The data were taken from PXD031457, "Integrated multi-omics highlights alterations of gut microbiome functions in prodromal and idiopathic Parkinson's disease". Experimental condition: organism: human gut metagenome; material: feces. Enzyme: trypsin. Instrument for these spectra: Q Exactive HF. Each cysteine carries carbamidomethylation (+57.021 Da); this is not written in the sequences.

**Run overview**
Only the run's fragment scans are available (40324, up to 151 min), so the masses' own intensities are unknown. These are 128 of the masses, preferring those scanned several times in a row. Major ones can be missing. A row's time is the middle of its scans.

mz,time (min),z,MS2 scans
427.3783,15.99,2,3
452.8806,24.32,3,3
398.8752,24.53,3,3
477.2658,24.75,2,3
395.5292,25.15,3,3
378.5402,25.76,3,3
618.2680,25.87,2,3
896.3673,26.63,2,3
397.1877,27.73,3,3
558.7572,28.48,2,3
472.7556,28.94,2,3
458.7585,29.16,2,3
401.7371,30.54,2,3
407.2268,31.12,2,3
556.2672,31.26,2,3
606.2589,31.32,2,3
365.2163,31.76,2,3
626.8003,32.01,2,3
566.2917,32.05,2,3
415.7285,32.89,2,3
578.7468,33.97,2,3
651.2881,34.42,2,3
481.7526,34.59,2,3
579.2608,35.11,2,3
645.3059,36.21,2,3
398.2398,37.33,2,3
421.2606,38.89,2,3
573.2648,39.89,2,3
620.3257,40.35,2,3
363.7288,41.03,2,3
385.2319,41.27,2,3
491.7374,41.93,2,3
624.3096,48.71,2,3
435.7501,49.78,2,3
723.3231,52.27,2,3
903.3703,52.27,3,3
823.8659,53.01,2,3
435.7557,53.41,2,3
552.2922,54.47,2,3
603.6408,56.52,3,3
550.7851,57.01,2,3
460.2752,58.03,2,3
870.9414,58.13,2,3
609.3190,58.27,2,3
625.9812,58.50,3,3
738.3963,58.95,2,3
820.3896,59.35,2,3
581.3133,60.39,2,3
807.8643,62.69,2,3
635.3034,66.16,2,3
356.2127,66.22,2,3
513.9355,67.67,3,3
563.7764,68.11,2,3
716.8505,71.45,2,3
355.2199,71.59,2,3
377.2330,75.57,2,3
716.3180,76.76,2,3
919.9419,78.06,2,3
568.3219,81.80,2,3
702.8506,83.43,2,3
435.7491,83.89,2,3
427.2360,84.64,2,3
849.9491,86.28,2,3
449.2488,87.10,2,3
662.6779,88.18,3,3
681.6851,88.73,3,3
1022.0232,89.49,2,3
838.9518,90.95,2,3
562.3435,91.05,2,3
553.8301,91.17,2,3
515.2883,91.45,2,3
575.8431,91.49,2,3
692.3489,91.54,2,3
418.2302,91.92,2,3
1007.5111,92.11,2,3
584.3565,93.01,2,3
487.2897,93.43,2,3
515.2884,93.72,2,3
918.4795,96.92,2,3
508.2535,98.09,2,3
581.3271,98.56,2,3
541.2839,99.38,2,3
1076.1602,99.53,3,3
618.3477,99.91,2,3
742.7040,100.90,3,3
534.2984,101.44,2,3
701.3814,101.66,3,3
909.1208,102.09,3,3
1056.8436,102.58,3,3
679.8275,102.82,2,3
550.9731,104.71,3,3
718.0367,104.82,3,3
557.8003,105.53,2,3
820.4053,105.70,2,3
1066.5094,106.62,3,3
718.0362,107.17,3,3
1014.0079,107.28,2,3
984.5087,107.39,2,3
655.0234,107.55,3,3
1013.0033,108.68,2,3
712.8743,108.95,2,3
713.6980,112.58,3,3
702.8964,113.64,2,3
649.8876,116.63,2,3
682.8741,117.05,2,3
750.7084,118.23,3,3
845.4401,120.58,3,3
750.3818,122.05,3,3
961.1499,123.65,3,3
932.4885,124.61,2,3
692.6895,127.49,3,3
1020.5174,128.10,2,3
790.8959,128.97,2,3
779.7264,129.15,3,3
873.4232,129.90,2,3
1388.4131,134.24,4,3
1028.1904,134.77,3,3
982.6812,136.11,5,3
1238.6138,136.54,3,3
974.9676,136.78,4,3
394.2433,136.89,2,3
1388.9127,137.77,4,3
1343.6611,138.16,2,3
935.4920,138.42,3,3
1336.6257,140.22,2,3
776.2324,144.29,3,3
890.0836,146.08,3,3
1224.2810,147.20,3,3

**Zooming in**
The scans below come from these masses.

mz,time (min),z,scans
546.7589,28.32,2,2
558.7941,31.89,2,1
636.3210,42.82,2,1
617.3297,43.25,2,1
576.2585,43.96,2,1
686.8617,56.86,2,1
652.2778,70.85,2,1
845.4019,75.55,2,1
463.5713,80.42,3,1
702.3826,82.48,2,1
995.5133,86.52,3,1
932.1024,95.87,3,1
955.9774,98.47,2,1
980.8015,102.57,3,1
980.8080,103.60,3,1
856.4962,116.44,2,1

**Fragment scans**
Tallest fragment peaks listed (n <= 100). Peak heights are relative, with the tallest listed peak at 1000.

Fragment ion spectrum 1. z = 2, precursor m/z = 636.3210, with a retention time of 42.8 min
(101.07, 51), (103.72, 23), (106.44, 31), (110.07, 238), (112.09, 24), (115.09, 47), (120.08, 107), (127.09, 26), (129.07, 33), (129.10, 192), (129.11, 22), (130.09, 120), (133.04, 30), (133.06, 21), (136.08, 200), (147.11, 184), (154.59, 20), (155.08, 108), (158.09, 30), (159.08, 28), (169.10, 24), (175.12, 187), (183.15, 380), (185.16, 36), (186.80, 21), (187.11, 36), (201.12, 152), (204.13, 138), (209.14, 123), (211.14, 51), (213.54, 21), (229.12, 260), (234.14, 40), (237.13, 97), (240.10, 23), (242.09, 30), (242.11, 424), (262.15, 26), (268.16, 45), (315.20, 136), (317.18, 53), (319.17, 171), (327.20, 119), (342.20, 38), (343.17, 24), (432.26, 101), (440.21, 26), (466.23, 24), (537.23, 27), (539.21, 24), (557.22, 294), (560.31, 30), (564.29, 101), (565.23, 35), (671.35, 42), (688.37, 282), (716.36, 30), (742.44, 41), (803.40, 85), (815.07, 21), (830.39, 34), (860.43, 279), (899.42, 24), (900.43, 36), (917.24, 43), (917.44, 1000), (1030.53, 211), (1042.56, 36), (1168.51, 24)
Fragment assignments:
- 101.07: Imm-Q
- 112.09: Imm-R-NH3
- 127.09: GP-CO internal
- 129.11: Imm-R
- 155.08: GP internal
- 158.09: y1-NH3
- 175.12: y1
- 183.15: PL-CO internal
- 211.14: PL internal
- 242.11: b3
- 262.15: y2
- 268.16: GPL internal
- 319.17: y3
- 432.26: y4
- 440.21: PLGGD internal
- 560.31: y5
- 564.29: y11²⁺
- 671.35: y6-NH3
- 688.37: y6
- 803.40: y7
- 860.43: y8
- 900.43: y9-NH3
- 917.44: y9
- 1030.53: y10
Possible identities:
1) SGPLGGDQQIGSR [near certain, 99%]

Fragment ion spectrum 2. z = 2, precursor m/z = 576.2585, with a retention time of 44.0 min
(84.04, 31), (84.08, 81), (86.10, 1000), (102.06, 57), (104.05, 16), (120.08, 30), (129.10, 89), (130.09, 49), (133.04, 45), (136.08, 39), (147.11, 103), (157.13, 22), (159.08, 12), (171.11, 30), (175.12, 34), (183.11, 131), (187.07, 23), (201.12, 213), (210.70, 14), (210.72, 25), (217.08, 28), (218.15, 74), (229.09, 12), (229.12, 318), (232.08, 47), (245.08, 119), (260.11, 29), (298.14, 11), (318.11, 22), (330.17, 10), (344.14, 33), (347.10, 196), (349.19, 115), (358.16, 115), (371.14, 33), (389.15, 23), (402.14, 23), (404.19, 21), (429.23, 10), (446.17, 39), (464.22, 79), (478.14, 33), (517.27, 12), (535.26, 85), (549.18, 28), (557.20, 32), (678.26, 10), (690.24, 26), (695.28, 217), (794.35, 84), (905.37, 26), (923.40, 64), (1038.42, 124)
Fragment assignments:
- 84.04: Imm-E-H2O
- 84.08: Imm-K-NH3
- 86.10: Imm-L/I
- 102.06: Imm-E
- 104.05: Imm-M
- 129.10: y1-H2O
- 130.09: y1-NH3
- 133.04: Imm-C(cam)
- 147.11: y1
- 159.08: AD-CO internal
- 187.07: AD internal
- 201.12: a2
- 217.08: DE-CO internal
- 218.15: y2
- 229.12: b2
- 232.08: CA internal
- 245.08: DE internal
- 260.11: VC internal
- 318.11: ADM internal
- 330.17: a3
- 344.14: DEV internal
- 347.10: CAD internal
- 349.19: y3
- 358.16: b3
- 371.14: EVC-H2O internal
- 389.15: EVC internal
- 446.17: VCAD internal
- 464.22: y4
- 478.14: CADM internal
- 535.26: y5
- 678.26: y6-NH3
- 695.28: y6
- 794.35: y7
- 923.40: y8
- 1038.42: y9
Possible identities:
1) IDEVCADMAK [near certain, 99%]

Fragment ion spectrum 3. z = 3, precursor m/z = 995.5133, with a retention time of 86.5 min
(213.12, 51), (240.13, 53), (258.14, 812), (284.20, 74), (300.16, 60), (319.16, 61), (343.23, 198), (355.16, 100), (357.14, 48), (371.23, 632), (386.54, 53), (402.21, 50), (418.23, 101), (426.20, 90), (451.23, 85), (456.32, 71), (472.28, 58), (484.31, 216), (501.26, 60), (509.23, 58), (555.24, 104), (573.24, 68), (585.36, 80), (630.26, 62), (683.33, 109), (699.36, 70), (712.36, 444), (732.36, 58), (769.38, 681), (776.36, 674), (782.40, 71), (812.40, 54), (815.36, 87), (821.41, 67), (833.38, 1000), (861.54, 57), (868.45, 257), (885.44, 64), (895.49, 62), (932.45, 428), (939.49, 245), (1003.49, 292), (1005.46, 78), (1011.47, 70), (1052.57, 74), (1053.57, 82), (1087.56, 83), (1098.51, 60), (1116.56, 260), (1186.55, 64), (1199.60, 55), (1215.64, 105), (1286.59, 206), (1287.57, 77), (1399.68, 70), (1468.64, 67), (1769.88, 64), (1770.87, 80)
Fragment assignments:
- 240.13: b3-H2O
- 258.14: b3
- 284.20: GII internal
- 300.16: AEV internal
- 319.16: y3
- 343.23: a4
- 355.16: PQE internal
- 371.23: b4
- 418.23: y4
- 426.20: PQEA internal
- 456.32: a5
- 484.31: b5
- 501.26: y5-CH4SO
- 555.24: PQEAE internal
- 573.24: PGGM[+15.9949]VD internal
- 585.36: b6
- 699.36: y15-H2O²⁺
- 712.36: y8-CH4SO
- 769.38: y9-CH4SO
- 776.36: y8
- 815.36: y9-H2O
- 833.38: y9
- 868.45: y10-CH4SO
- 885.44: b17²⁺
- 932.45: y10
- 939.49: y11-CH4SO
- 1003.49: y11
- 1052.57: y12-CH4SO
- 1053.57: y12-CH4SO isotope
- 1087.56: b11
- 1116.56: y12
- 1215.64: b12
- 1769.88: b17
- 1770.87: b17 isotope
Possible identities:
1) SGIILTSSAQEKPQEAEVIAVGPGGM[+15.9949]VDGK [very likely, 90%]

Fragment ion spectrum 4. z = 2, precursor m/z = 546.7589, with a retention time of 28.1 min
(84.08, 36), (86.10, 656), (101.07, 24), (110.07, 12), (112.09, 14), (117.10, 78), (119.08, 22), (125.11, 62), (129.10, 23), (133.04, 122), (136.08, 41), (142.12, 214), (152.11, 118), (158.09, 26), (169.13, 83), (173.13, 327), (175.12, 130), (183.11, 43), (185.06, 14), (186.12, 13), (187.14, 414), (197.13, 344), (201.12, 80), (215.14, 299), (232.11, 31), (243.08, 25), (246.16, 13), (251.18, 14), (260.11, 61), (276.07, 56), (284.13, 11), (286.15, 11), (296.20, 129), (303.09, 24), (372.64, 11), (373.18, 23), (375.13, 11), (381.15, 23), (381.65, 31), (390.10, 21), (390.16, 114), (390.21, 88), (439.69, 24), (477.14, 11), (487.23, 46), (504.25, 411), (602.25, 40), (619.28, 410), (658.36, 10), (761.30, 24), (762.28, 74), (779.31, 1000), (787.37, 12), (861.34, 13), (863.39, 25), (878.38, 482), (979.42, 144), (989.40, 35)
Fragment assignments:
- 86.10: Imm-L/I
- 112.09: Imm-R-NH3
- 133.04: Imm-C(cam)
- 158.09: y1-NH3
- 173.13: TV-CO internal
- 175.12: y1
- 183.11: TV-H2O internal
- 187.14: a2
- 197.13: b2-H2O
- 201.12: TV internal
- 215.14: b2
- 232.11: VC-CO internal
- 246.16: y2
- 260.11: VC internal
- 276.07: CD internal
- 286.15: y3-NH3
- 296.20: b3-H2O
- 373.18: y4-NH3
- 375.13: VCD internal
- 381.15: y7-H2O²⁺
- 381.65: y7-NH3²⁺
- 390.10: CDN internal
- 390.16: y7²⁺
- 390.21: y4
- 439.69: y8²⁺
- 477.14: CDNS internal
- 487.23: y5-NH3
- 504.25: y5
- 602.25: y6-NH3
- 619.28: y6
- 761.30: y7-H2O
- 762.28: y7-NH3
- 779.31: y7
- 861.34: y8-NH3
- 878.38: y8
- 979.42: y9
Possible identities:
1) LTVCDNSGAR [near certain, 99%]

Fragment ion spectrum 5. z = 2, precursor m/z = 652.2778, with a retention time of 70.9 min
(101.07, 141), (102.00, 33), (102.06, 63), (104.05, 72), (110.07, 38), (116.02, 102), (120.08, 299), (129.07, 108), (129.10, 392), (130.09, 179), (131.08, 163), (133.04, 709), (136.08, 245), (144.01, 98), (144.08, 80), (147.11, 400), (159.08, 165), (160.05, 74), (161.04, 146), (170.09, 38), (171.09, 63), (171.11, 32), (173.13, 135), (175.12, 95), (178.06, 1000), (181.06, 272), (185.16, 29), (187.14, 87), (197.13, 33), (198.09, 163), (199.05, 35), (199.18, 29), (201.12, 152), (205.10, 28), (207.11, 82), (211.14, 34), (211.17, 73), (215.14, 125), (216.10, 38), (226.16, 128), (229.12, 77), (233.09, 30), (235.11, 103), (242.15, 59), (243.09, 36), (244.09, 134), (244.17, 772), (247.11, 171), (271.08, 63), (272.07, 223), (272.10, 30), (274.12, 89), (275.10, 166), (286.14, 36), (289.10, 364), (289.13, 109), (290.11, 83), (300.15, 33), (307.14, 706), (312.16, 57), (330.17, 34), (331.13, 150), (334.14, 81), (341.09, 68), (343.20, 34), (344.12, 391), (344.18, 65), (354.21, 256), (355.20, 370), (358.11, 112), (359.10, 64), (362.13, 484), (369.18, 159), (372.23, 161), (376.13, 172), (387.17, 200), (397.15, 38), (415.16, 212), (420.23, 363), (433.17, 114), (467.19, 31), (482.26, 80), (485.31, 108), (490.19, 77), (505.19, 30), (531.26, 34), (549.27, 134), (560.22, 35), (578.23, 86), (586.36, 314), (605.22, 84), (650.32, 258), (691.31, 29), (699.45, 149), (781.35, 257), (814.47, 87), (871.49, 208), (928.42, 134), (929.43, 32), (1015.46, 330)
Fragment assignments:
- 101.07: Imm-Q
- 102.06: Imm-E
- 104.05: Imm-M
- 120.08: Imm-F
- 129.10: y1-H2O
- 130.09: y1-NH3
- 133.04: a1
- 147.11: y1
- 271.08: b2-H2O
- 272.07: b2-NH3
- 289.10: b2
- 289.13: y2-H2O
- 290.11: y2-NH3
- 307.14: y2
- 344.12: MTE-H2O internal
- 344.18: TEL internal
- 358.11: b3-H2O
- 359.10: b3-NH3
- 362.13: MTE internal
- 376.13: b3
- 420.23: y3
- 467.19: SFMT internal
- 505.19: b4-H2O
- 531.26: y4-H2O
- 549.27: y4
- 650.32: y5
- 781.35: y6
- 928.42: y7
- 929.43: y7 isotope
- 1015.46: y8
Possible identities:
1) CQSFMTELCK [near certain, 99%]

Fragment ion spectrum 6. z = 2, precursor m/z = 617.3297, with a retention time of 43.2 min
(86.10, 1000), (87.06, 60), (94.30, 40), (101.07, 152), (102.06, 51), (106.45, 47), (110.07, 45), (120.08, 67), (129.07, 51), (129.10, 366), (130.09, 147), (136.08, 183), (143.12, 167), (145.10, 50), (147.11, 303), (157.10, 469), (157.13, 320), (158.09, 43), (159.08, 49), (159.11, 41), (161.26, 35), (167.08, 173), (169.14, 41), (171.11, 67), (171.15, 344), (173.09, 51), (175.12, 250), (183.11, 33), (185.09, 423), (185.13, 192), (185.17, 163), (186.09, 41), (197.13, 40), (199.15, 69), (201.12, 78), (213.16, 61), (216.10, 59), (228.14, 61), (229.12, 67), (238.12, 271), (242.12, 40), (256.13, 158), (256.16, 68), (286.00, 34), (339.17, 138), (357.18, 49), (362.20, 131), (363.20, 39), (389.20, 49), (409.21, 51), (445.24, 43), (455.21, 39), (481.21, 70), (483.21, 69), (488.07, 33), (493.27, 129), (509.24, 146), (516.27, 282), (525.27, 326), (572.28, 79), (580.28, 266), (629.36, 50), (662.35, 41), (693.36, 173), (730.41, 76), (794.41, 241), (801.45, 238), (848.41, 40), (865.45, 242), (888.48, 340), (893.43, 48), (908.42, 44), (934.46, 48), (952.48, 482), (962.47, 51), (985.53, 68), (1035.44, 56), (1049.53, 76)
Fragment assignments:
- 86.10: Imm-L/I
- 101.07: Imm-Q
- 129.10: y1-H2O
- 130.09: y1-NH3
- 145.10: AT-CO internal
- 147.11: y1
- 157.10: PS-CO internal
- 157.13: a2
- 159.08: SA internal
- 167.08: PS-H2O internal
- 173.09: AT internal
- 185.09: PS internal
- 185.13: b2
- 216.10: SQ internal
- 238.12: APS-H2O internal
- 256.13: APS internal
- 357.18: PSAT internal
- 362.20: y3
- 389.20: y7-NH3²⁺
- 445.24: y4-CH4SO
- 493.27: y10-CH4SO²⁺
- 509.24: y4
- 516.27: y10-H2O²⁺
- 525.27: y10²⁺
- 580.28: y5
- 629.36: y6-CH4SO
- 693.36: y6
- 730.41: y7-CH4SO
- 794.41: y7
- 801.45: y8-CH4SO
- 848.41: y8-NH3
- 865.45: y8
- 888.48: y9-CH4SO
- 934.46: y9-H2O
- 952.48: y9
- 985.53: y10-CH4SO
- 1049.53: y10
Possible identities:
1) LAPSATLAM[+15.9949]SQK [near certain, 99%]

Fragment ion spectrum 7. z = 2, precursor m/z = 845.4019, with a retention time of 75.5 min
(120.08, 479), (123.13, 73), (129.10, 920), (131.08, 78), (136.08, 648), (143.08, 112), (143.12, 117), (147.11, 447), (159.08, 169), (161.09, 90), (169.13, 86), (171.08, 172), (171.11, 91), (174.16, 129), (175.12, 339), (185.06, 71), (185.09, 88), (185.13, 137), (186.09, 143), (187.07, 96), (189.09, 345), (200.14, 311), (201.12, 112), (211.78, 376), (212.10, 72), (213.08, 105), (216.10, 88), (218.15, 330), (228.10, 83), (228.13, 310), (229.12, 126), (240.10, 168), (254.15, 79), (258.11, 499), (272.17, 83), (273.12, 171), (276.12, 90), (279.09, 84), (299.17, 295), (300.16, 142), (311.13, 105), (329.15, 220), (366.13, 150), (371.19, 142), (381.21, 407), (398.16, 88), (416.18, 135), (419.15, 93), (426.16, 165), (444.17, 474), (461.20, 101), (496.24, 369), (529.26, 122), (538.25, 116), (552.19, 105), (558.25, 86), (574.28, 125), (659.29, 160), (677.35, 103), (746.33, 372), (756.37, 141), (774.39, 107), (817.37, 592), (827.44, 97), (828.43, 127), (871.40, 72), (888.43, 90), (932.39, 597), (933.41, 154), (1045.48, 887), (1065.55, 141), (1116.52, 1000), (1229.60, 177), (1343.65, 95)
Fragment assignments:
- 129.10: y1-H2O
- 131.08: SA-CO internal
- 136.08: Imm-Y
- 147.11: y1
- 159.08: SA internal
- 161.09: a2
- 171.08: b2-H2O
- 185.13: LA internal
- 186.09: AN internal
- 187.07: DA internal
- 189.09: b2
- 200.14: y2-H2O
- 201.12: y2-NH3
- 218.15: y2
- 228.13: NL internal
- 229.12: LD internal
- 258.11: b3-H2O
- 273.12: SAN internal
- 276.12: b3
- 279.09: YD internal
- 299.17: ANL internal
- 300.16: ALD internal
- 329.15: b4-H2O
- 366.13: SYD internal
- 371.19: ALDA internal
- 381.21: y3
- 444.17: b5-NH3
- 461.20: b5
- 496.24: y4
- 574.28: b6
- 659.29: y5
- 746.33: y6
- 817.37: y7
- 932.39: y8
- 933.41: y8 isotope
- 1045.48: y9
- 1116.52: y10
- 1229.60: y11
- 1343.65: y12
Possible identities:
1) TSSANLALDASYDYAK [near certain, 99%]

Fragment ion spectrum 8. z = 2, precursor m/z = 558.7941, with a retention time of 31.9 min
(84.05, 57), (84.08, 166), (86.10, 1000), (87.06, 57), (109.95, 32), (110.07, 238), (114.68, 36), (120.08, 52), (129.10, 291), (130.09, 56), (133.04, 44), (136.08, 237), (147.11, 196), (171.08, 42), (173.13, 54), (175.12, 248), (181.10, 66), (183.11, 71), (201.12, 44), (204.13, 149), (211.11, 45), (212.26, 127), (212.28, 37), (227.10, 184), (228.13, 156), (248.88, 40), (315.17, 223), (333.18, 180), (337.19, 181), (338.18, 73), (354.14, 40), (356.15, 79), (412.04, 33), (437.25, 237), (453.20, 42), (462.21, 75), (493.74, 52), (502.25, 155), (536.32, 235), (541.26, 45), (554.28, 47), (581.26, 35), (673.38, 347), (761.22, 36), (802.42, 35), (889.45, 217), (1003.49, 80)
Fragment assignments:
- 84.05: Imm-E-H2O
- 86.10: Imm-L/I
- 87.06: Imm-N
- 110.07: Imm-H
- 136.08: Imm-Y
- 175.12: y1
- 211.11: b2-NH3
- 228.13: b2
- 315.17: b3
- 337.19: y5²⁺
- 338.18: y2
- 354.14: SEH internal
- 437.25: y3
- 453.20: SEHV internal
- 493.74: y8-NH3²⁺
- 502.25: y8²⁺
- 536.32: y4
- 581.26: b5
- 673.38: y5
- 802.42: y6
- 889.45: y7
- 1003.49: y8
Possible identities:
1) LNSEHVVYR [near certain, 99%]

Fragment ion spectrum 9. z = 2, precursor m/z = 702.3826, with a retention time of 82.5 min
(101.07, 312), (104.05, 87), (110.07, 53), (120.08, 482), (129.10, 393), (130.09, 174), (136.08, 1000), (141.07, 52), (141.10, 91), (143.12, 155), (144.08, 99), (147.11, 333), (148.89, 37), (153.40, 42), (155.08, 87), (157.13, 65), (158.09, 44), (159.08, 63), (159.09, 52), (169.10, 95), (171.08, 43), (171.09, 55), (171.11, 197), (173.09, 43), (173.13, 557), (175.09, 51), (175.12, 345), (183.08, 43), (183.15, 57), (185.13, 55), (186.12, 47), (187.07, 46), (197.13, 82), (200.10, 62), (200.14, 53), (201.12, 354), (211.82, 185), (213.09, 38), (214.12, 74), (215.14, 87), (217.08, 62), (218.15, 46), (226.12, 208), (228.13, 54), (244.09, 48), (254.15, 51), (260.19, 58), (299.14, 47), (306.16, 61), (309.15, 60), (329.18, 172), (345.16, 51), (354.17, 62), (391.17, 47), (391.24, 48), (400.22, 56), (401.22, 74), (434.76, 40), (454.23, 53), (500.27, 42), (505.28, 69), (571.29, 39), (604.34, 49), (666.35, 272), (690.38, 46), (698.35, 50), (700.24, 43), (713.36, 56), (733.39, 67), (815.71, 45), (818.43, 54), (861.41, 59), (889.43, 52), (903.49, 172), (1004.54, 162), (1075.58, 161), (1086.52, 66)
Fragment assignments: -
Possible identities: no reliable match

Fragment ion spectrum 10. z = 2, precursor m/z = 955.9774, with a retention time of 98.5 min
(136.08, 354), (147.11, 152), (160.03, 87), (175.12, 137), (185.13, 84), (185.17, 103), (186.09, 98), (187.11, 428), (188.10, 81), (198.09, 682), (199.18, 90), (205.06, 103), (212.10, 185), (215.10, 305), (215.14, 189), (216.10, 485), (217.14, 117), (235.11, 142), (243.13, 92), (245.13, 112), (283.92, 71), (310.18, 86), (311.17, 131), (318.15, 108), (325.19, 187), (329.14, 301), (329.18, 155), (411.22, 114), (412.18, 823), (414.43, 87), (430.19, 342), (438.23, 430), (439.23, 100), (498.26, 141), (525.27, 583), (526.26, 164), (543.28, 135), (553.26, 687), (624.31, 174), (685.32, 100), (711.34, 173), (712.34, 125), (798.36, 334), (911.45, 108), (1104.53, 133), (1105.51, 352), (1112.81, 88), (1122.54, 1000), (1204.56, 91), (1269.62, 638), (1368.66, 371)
Fragment assignments:
- 136.08: Imm-Y
- 147.11: y1
- 187.11: a2
- 188.10: NT-CO internal
- 198.09: NT-H2O internal
- 212.10: PN internal
- 215.10: b2
- 215.14: TL internal
- 216.10: NT internal
- 217.14: FP-CO internal
- 235.11: AY internal
- 245.13: FP internal
- 310.18: y2
- 311.17: NTL-H2O internal
- 325.19: PNL internal
- 329.14: b3
- 329.18: NTL internal
- 412.18: b4-H2O
- 430.19: b4
- 438.23: y4
- 439.23: y4 isotope
- 525.27: b5-H2O
- 526.26: b5-H2O isotope
- 543.28: b5
- 553.26: y5
- 798.36: y8
- 911.45: y9
- 1104.53: y11-H2O
- 1105.51: y11-NH3
- 1122.54: y11
- 1269.62: y12
- 1368.66: y13
Possible identities:
1) DVNTLVFPNLSSAN[+0.9840]GAYK [near certain, 98%]

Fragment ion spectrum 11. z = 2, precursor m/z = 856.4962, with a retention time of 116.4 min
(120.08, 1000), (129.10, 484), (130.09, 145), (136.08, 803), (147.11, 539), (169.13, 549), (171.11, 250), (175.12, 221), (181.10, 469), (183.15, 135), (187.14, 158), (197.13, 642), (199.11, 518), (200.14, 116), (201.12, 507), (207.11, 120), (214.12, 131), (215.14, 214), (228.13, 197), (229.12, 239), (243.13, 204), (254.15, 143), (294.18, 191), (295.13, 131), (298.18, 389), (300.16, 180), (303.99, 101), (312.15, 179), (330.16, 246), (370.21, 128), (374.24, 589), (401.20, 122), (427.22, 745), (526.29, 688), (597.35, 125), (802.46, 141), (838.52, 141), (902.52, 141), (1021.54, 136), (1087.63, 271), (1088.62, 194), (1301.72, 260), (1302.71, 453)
Fragment assignments:
- 129.10: y1-H2O
- 130.09: y1-NH3
- 147.11: y1
- 169.13: a2
- 197.13: b2
- 298.18: b3
- 312.15: TLD-H2O internal
- 330.16: TLD internal
- 374.24: y3
- 401.20: DVSV internal
- 427.22: PTLD internal
- 526.29: b5
- 802.46: y7
- 1087.63: y10
- 1088.62: y10 isotope
- 1301.72: y12
Possible identities:
1) VPTLDVSVVDLTVNLK [near certain, 99%]

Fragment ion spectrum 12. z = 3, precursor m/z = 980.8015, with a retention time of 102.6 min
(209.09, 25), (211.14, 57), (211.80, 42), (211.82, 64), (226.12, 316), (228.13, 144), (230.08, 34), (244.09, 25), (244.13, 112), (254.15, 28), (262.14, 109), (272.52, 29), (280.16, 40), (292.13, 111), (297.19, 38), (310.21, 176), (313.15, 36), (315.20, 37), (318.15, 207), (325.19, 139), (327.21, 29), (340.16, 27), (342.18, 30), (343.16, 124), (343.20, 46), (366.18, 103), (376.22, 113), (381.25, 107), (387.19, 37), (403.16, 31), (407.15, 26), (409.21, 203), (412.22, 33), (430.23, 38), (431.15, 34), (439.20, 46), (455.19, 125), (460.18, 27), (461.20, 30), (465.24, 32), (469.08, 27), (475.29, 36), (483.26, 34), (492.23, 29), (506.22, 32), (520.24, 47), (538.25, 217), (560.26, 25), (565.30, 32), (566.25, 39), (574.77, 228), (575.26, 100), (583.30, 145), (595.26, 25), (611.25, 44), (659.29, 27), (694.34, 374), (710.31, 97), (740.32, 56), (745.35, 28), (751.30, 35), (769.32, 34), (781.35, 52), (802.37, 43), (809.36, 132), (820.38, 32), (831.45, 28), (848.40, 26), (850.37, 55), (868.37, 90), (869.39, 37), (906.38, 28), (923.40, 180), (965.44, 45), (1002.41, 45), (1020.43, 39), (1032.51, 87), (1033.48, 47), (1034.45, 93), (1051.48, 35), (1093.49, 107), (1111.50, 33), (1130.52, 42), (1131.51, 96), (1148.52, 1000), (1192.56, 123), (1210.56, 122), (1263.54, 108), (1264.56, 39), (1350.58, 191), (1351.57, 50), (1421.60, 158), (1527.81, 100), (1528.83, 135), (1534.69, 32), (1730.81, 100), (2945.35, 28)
Fragment assignments:
- 226.12: b3-H2O
- 228.13: QV internal
- 230.08: ND internal
- 244.09: AN[+0.9840]G internal
- 244.13: b3
- 262.14: y2
- 292.13: YQ internal
- 310.21: PVI internal
- 315.20: a4
- 325.19: b4-H2O
- 340.16: PQN internal
- 343.20: b4
- 381.25: PVIA internal
- 387.19: IASD internal
- 409.21: y3
- 412.22: b5-H2O
- 430.23: b5
- 439.20: FYQ internal
- 455.19: DPQN internal
- 483.26: b6-H2O
- 520.24: y4-H2O
- 538.25: y4
- 566.25: y10-NH3²⁺
- 574.77: y10²⁺
- 575.26: y10²⁺ isotope
- 583.30: PVIASD internal
- 694.34: y6
- 802.37: b9-H2O
- 809.36: y7
- 820.38: b9
- 906.38: y8-NH3
- 923.40: y8
- 965.44: b10-H2O
- 1033.48: y9-H2O
- 1034.45: y9-NH3
- 1051.48: y9
- 1093.49: b11-H2O
- 1111.50: b11
- 1130.52: y10-H2O
- 1131.51: y10-NH3
- 1148.52: y10
- 1192.56: b12-H2O
- 1210.56: b12
- 1263.54: y11
- 1264.56: y11 isotope
- 1350.58: y12
- 1351.57: y12 isotope
- 1421.60: y13
- 1534.69: y14
- 1730.81: y16
Possible identities:
1) AATVSAN[+0.9840]GFYQVPVIASDPQNDGVEFDK [very likely, 95%]

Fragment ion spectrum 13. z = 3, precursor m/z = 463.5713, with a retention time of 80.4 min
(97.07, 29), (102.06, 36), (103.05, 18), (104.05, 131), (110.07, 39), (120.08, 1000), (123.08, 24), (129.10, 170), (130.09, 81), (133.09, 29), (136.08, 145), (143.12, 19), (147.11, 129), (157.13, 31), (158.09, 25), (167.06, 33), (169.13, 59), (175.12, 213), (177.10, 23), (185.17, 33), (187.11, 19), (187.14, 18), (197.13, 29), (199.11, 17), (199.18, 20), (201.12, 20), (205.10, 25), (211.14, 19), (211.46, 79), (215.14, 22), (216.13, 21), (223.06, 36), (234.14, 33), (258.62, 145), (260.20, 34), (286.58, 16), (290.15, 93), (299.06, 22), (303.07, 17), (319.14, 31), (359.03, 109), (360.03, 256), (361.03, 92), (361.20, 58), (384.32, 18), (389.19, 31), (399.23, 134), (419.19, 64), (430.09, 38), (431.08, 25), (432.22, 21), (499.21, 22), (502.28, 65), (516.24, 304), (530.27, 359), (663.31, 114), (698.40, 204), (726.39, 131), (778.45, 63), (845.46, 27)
Fragment assignments:
- 102.06: Imm-E
- 104.05: Imm-M
- 120.08: Imm-F
- 158.09: y1-NH3
- 169.13: PV-CO internal
- 175.12: y1
- 197.13: PV internal
- 258.62: y4²⁺
- 290.15: y2
- 399.23: b3
- 419.19: y3
- 499.21: y4-NH3
- 502.28: a4
- 516.24: y4
- 530.27: b4
- 663.31: y5
- 698.40: a6
- 726.39: b6
Possible identities:
1) RLEMPVFPEDR [near certain, 99%]

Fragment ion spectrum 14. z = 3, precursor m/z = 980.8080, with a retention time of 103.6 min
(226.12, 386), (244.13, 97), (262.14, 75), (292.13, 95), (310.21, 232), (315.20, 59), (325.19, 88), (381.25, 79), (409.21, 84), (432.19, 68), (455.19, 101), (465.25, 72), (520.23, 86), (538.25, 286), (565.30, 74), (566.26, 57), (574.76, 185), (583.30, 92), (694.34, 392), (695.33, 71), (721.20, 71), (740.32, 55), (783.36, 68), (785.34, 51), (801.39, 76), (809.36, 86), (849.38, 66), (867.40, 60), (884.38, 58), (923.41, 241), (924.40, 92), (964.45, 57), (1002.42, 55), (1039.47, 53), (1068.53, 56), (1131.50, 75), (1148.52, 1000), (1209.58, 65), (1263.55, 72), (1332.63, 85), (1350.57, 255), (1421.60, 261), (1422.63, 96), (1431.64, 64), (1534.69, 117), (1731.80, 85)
Fragment assignments:
- 226.12: b3-H2O
- 244.13: b3
- 262.14: y2
- 292.13: YQ internal
- 310.21: PVI internal
- 325.19: b4-H2O
- 381.25: PVIA internal
- 409.21: y3
- 455.19: DPQN internal
- 520.23: y4-H2O
- 538.25: y4
- 566.26: y10-NH3²⁺
- 574.76: y10²⁺
- 583.30: PVIASD internal
- 694.34: y6
- 801.39: b9-H2O
- 809.36: y7
- 923.41: y8
- 924.40: y8 isotope
- 964.45: b10-H2O
- 1131.50: y10-NH3
- 1148.52: y10
- 1209.58: b12
- 1263.55: y11
- 1350.57: y12
- 1421.60: y13
- 1422.63: y13 isotope
- 1534.69: y14
Possible identities:
1) AATVSANGFYQVPVIASDPQNDGVEFDK isolated at M+1 [very likely, 90%]

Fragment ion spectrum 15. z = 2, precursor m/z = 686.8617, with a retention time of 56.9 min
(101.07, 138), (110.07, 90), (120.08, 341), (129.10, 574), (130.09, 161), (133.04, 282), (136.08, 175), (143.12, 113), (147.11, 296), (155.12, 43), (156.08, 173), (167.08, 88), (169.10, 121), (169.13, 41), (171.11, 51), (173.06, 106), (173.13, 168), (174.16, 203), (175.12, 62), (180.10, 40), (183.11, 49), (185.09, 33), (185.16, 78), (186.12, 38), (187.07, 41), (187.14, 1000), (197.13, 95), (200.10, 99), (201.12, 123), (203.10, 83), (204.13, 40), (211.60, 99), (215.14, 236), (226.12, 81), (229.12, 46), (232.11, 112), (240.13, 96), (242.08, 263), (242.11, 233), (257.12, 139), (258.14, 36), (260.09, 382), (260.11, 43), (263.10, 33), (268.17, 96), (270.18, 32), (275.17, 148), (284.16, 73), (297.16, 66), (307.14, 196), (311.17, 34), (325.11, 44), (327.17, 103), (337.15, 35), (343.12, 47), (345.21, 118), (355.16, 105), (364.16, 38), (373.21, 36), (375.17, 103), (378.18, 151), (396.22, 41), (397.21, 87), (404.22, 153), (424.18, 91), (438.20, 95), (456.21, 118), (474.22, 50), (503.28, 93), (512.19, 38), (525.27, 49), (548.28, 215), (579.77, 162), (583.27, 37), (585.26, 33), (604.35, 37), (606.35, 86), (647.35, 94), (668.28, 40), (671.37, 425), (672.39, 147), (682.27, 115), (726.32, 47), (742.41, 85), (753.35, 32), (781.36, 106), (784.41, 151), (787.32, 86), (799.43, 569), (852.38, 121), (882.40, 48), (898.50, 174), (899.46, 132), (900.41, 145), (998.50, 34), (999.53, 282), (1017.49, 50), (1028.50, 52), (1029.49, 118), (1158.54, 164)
Fragment assignments:
- 129.10: y1-H2O
- 130.09: y1-NH3
- 147.11: y1
- 173.06: b2
- 201.12: y2-NH3
- 226.12: GAP internal
- 240.13: APA internal
- 242.08: b3-H2O
- 258.14: y3-NH3
- 260.09: b3
- 268.17: PAV internal
- 275.17: y3
- 297.16: GAPA internal
- 355.16: b4-H2O
- 397.21: PAVE internal
- 404.22: y4
- 456.21: b5-H2O
- 474.22: b5
- 503.28: y5
- 525.27: PAVEGA internal
- 671.37: y7
- 672.39: y7 isotope
- 742.41: y8
- 799.43: y9
- 898.50: y10
Possible identities:
1) DGSITVGAPAVEGAK isolated at M+1 [near certain, 99%]

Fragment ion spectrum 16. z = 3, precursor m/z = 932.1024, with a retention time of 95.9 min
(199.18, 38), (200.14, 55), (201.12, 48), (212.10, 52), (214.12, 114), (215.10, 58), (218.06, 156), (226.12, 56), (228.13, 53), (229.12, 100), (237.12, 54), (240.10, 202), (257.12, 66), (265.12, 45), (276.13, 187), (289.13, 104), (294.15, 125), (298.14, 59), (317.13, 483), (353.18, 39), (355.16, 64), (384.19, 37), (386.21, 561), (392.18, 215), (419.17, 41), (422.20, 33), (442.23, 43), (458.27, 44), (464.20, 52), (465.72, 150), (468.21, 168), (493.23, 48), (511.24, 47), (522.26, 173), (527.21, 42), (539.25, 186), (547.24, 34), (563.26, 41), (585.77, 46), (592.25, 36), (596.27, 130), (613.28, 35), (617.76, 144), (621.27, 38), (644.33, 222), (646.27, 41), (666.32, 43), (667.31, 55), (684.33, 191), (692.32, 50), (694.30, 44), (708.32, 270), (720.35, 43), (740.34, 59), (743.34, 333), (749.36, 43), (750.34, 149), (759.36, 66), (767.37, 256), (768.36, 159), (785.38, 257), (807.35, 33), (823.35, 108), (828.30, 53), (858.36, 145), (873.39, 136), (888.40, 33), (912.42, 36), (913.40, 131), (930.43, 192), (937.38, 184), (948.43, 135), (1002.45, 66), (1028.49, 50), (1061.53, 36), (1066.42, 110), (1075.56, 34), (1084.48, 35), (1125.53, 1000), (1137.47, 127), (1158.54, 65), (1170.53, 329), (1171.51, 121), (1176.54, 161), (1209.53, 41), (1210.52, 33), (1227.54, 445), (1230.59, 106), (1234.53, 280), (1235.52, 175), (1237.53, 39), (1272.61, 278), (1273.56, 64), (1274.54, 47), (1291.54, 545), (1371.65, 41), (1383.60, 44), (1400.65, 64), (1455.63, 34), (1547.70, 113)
Fragment assignments:
- 226.12: GPA internal
- 240.10: b2-NH3
- 257.12: b2
- 276.13: y2-H2O
- 294.15: y2
- 298.14: PAE internal
- 353.18: b3-NH3
- 355.16: GPAE internal
- 392.18: YLD internal
- 442.23: LDVN internal
- 458.27: y4-CH4SO
- 468.21: b4-NH3
- 493.23: TYLD internal
- 522.26: y4
- 527.21: PAEND internal
- 539.25: b5-NH3
- 585.77: y11-CH4SO²⁺
- 596.27: b6-NH3
- 613.28: b6
- 617.76: y11²⁺
- 644.33: y6-CH4SO
- 646.27: y12²⁺
- 666.32: b7-H2O
- 667.31: b7-NH3
- 684.33: b7
- 694.30: y13-NH3²⁺
- 708.32: y6
- 759.36: y7-CH4SO
- 767.37: b8-H2O
- 768.36: b8-NH3
- 785.38: b8
- 823.35: y7
- 858.36: y16-NH3²⁺
- 873.39: y8-CH4SO
- 930.43: b9-H2O
- 937.38: y8
- 948.43: b9
- 1061.53: b10
- 1066.42: y9
- 1137.47: y10
- 1158.54: b11-H2O
- 1170.53: y11-CH4SO
- 1176.54: b11
- 1227.54: y12-CH4SO
- 1234.53: y11
- 1235.52: y11 isotope
- 1274.54: y12-NH3
- 1291.54: y12
- 1371.65: b13-H2O
Possible identities:
1) QQLDAGATYLDVNIGPAENDGEDLM[+15.9949]K isolated at M+1 [near certain, 99%]

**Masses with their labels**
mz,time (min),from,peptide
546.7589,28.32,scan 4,LTVCDNSGAR
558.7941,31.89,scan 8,LNSEHVVYR
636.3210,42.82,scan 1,SGPLGGDQQIGSR
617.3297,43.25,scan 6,LAPSATLAM[+15.9949]SQK
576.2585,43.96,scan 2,IDEVCADMAK
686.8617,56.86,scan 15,DGSITVGAPAVEGAK isolated at M+1
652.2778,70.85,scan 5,CQSFMTELCK
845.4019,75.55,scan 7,TSSANLALDASYDYAK
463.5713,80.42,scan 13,RLEMPVFPEDR
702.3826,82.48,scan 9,unassigned
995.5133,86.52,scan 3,SGIILTSSAQEKPQEAEVIAVGPGGM[+15.9949]VDGK
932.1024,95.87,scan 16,QQLDAGATYLDVNIGPAENDGEDLM[+15.9949]K isolated at M+1
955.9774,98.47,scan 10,DVNTLVFPNLSSAN[+0.9840]GAYK
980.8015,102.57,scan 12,AATVSAN[+0.9840]GFYQVPVIASDPQNDGVEFDK
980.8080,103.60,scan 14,AATVSANGFYQVPVIASDPQNDGVEFDK isolated at M+1
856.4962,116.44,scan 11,VPTLDVSVVDLTVNLK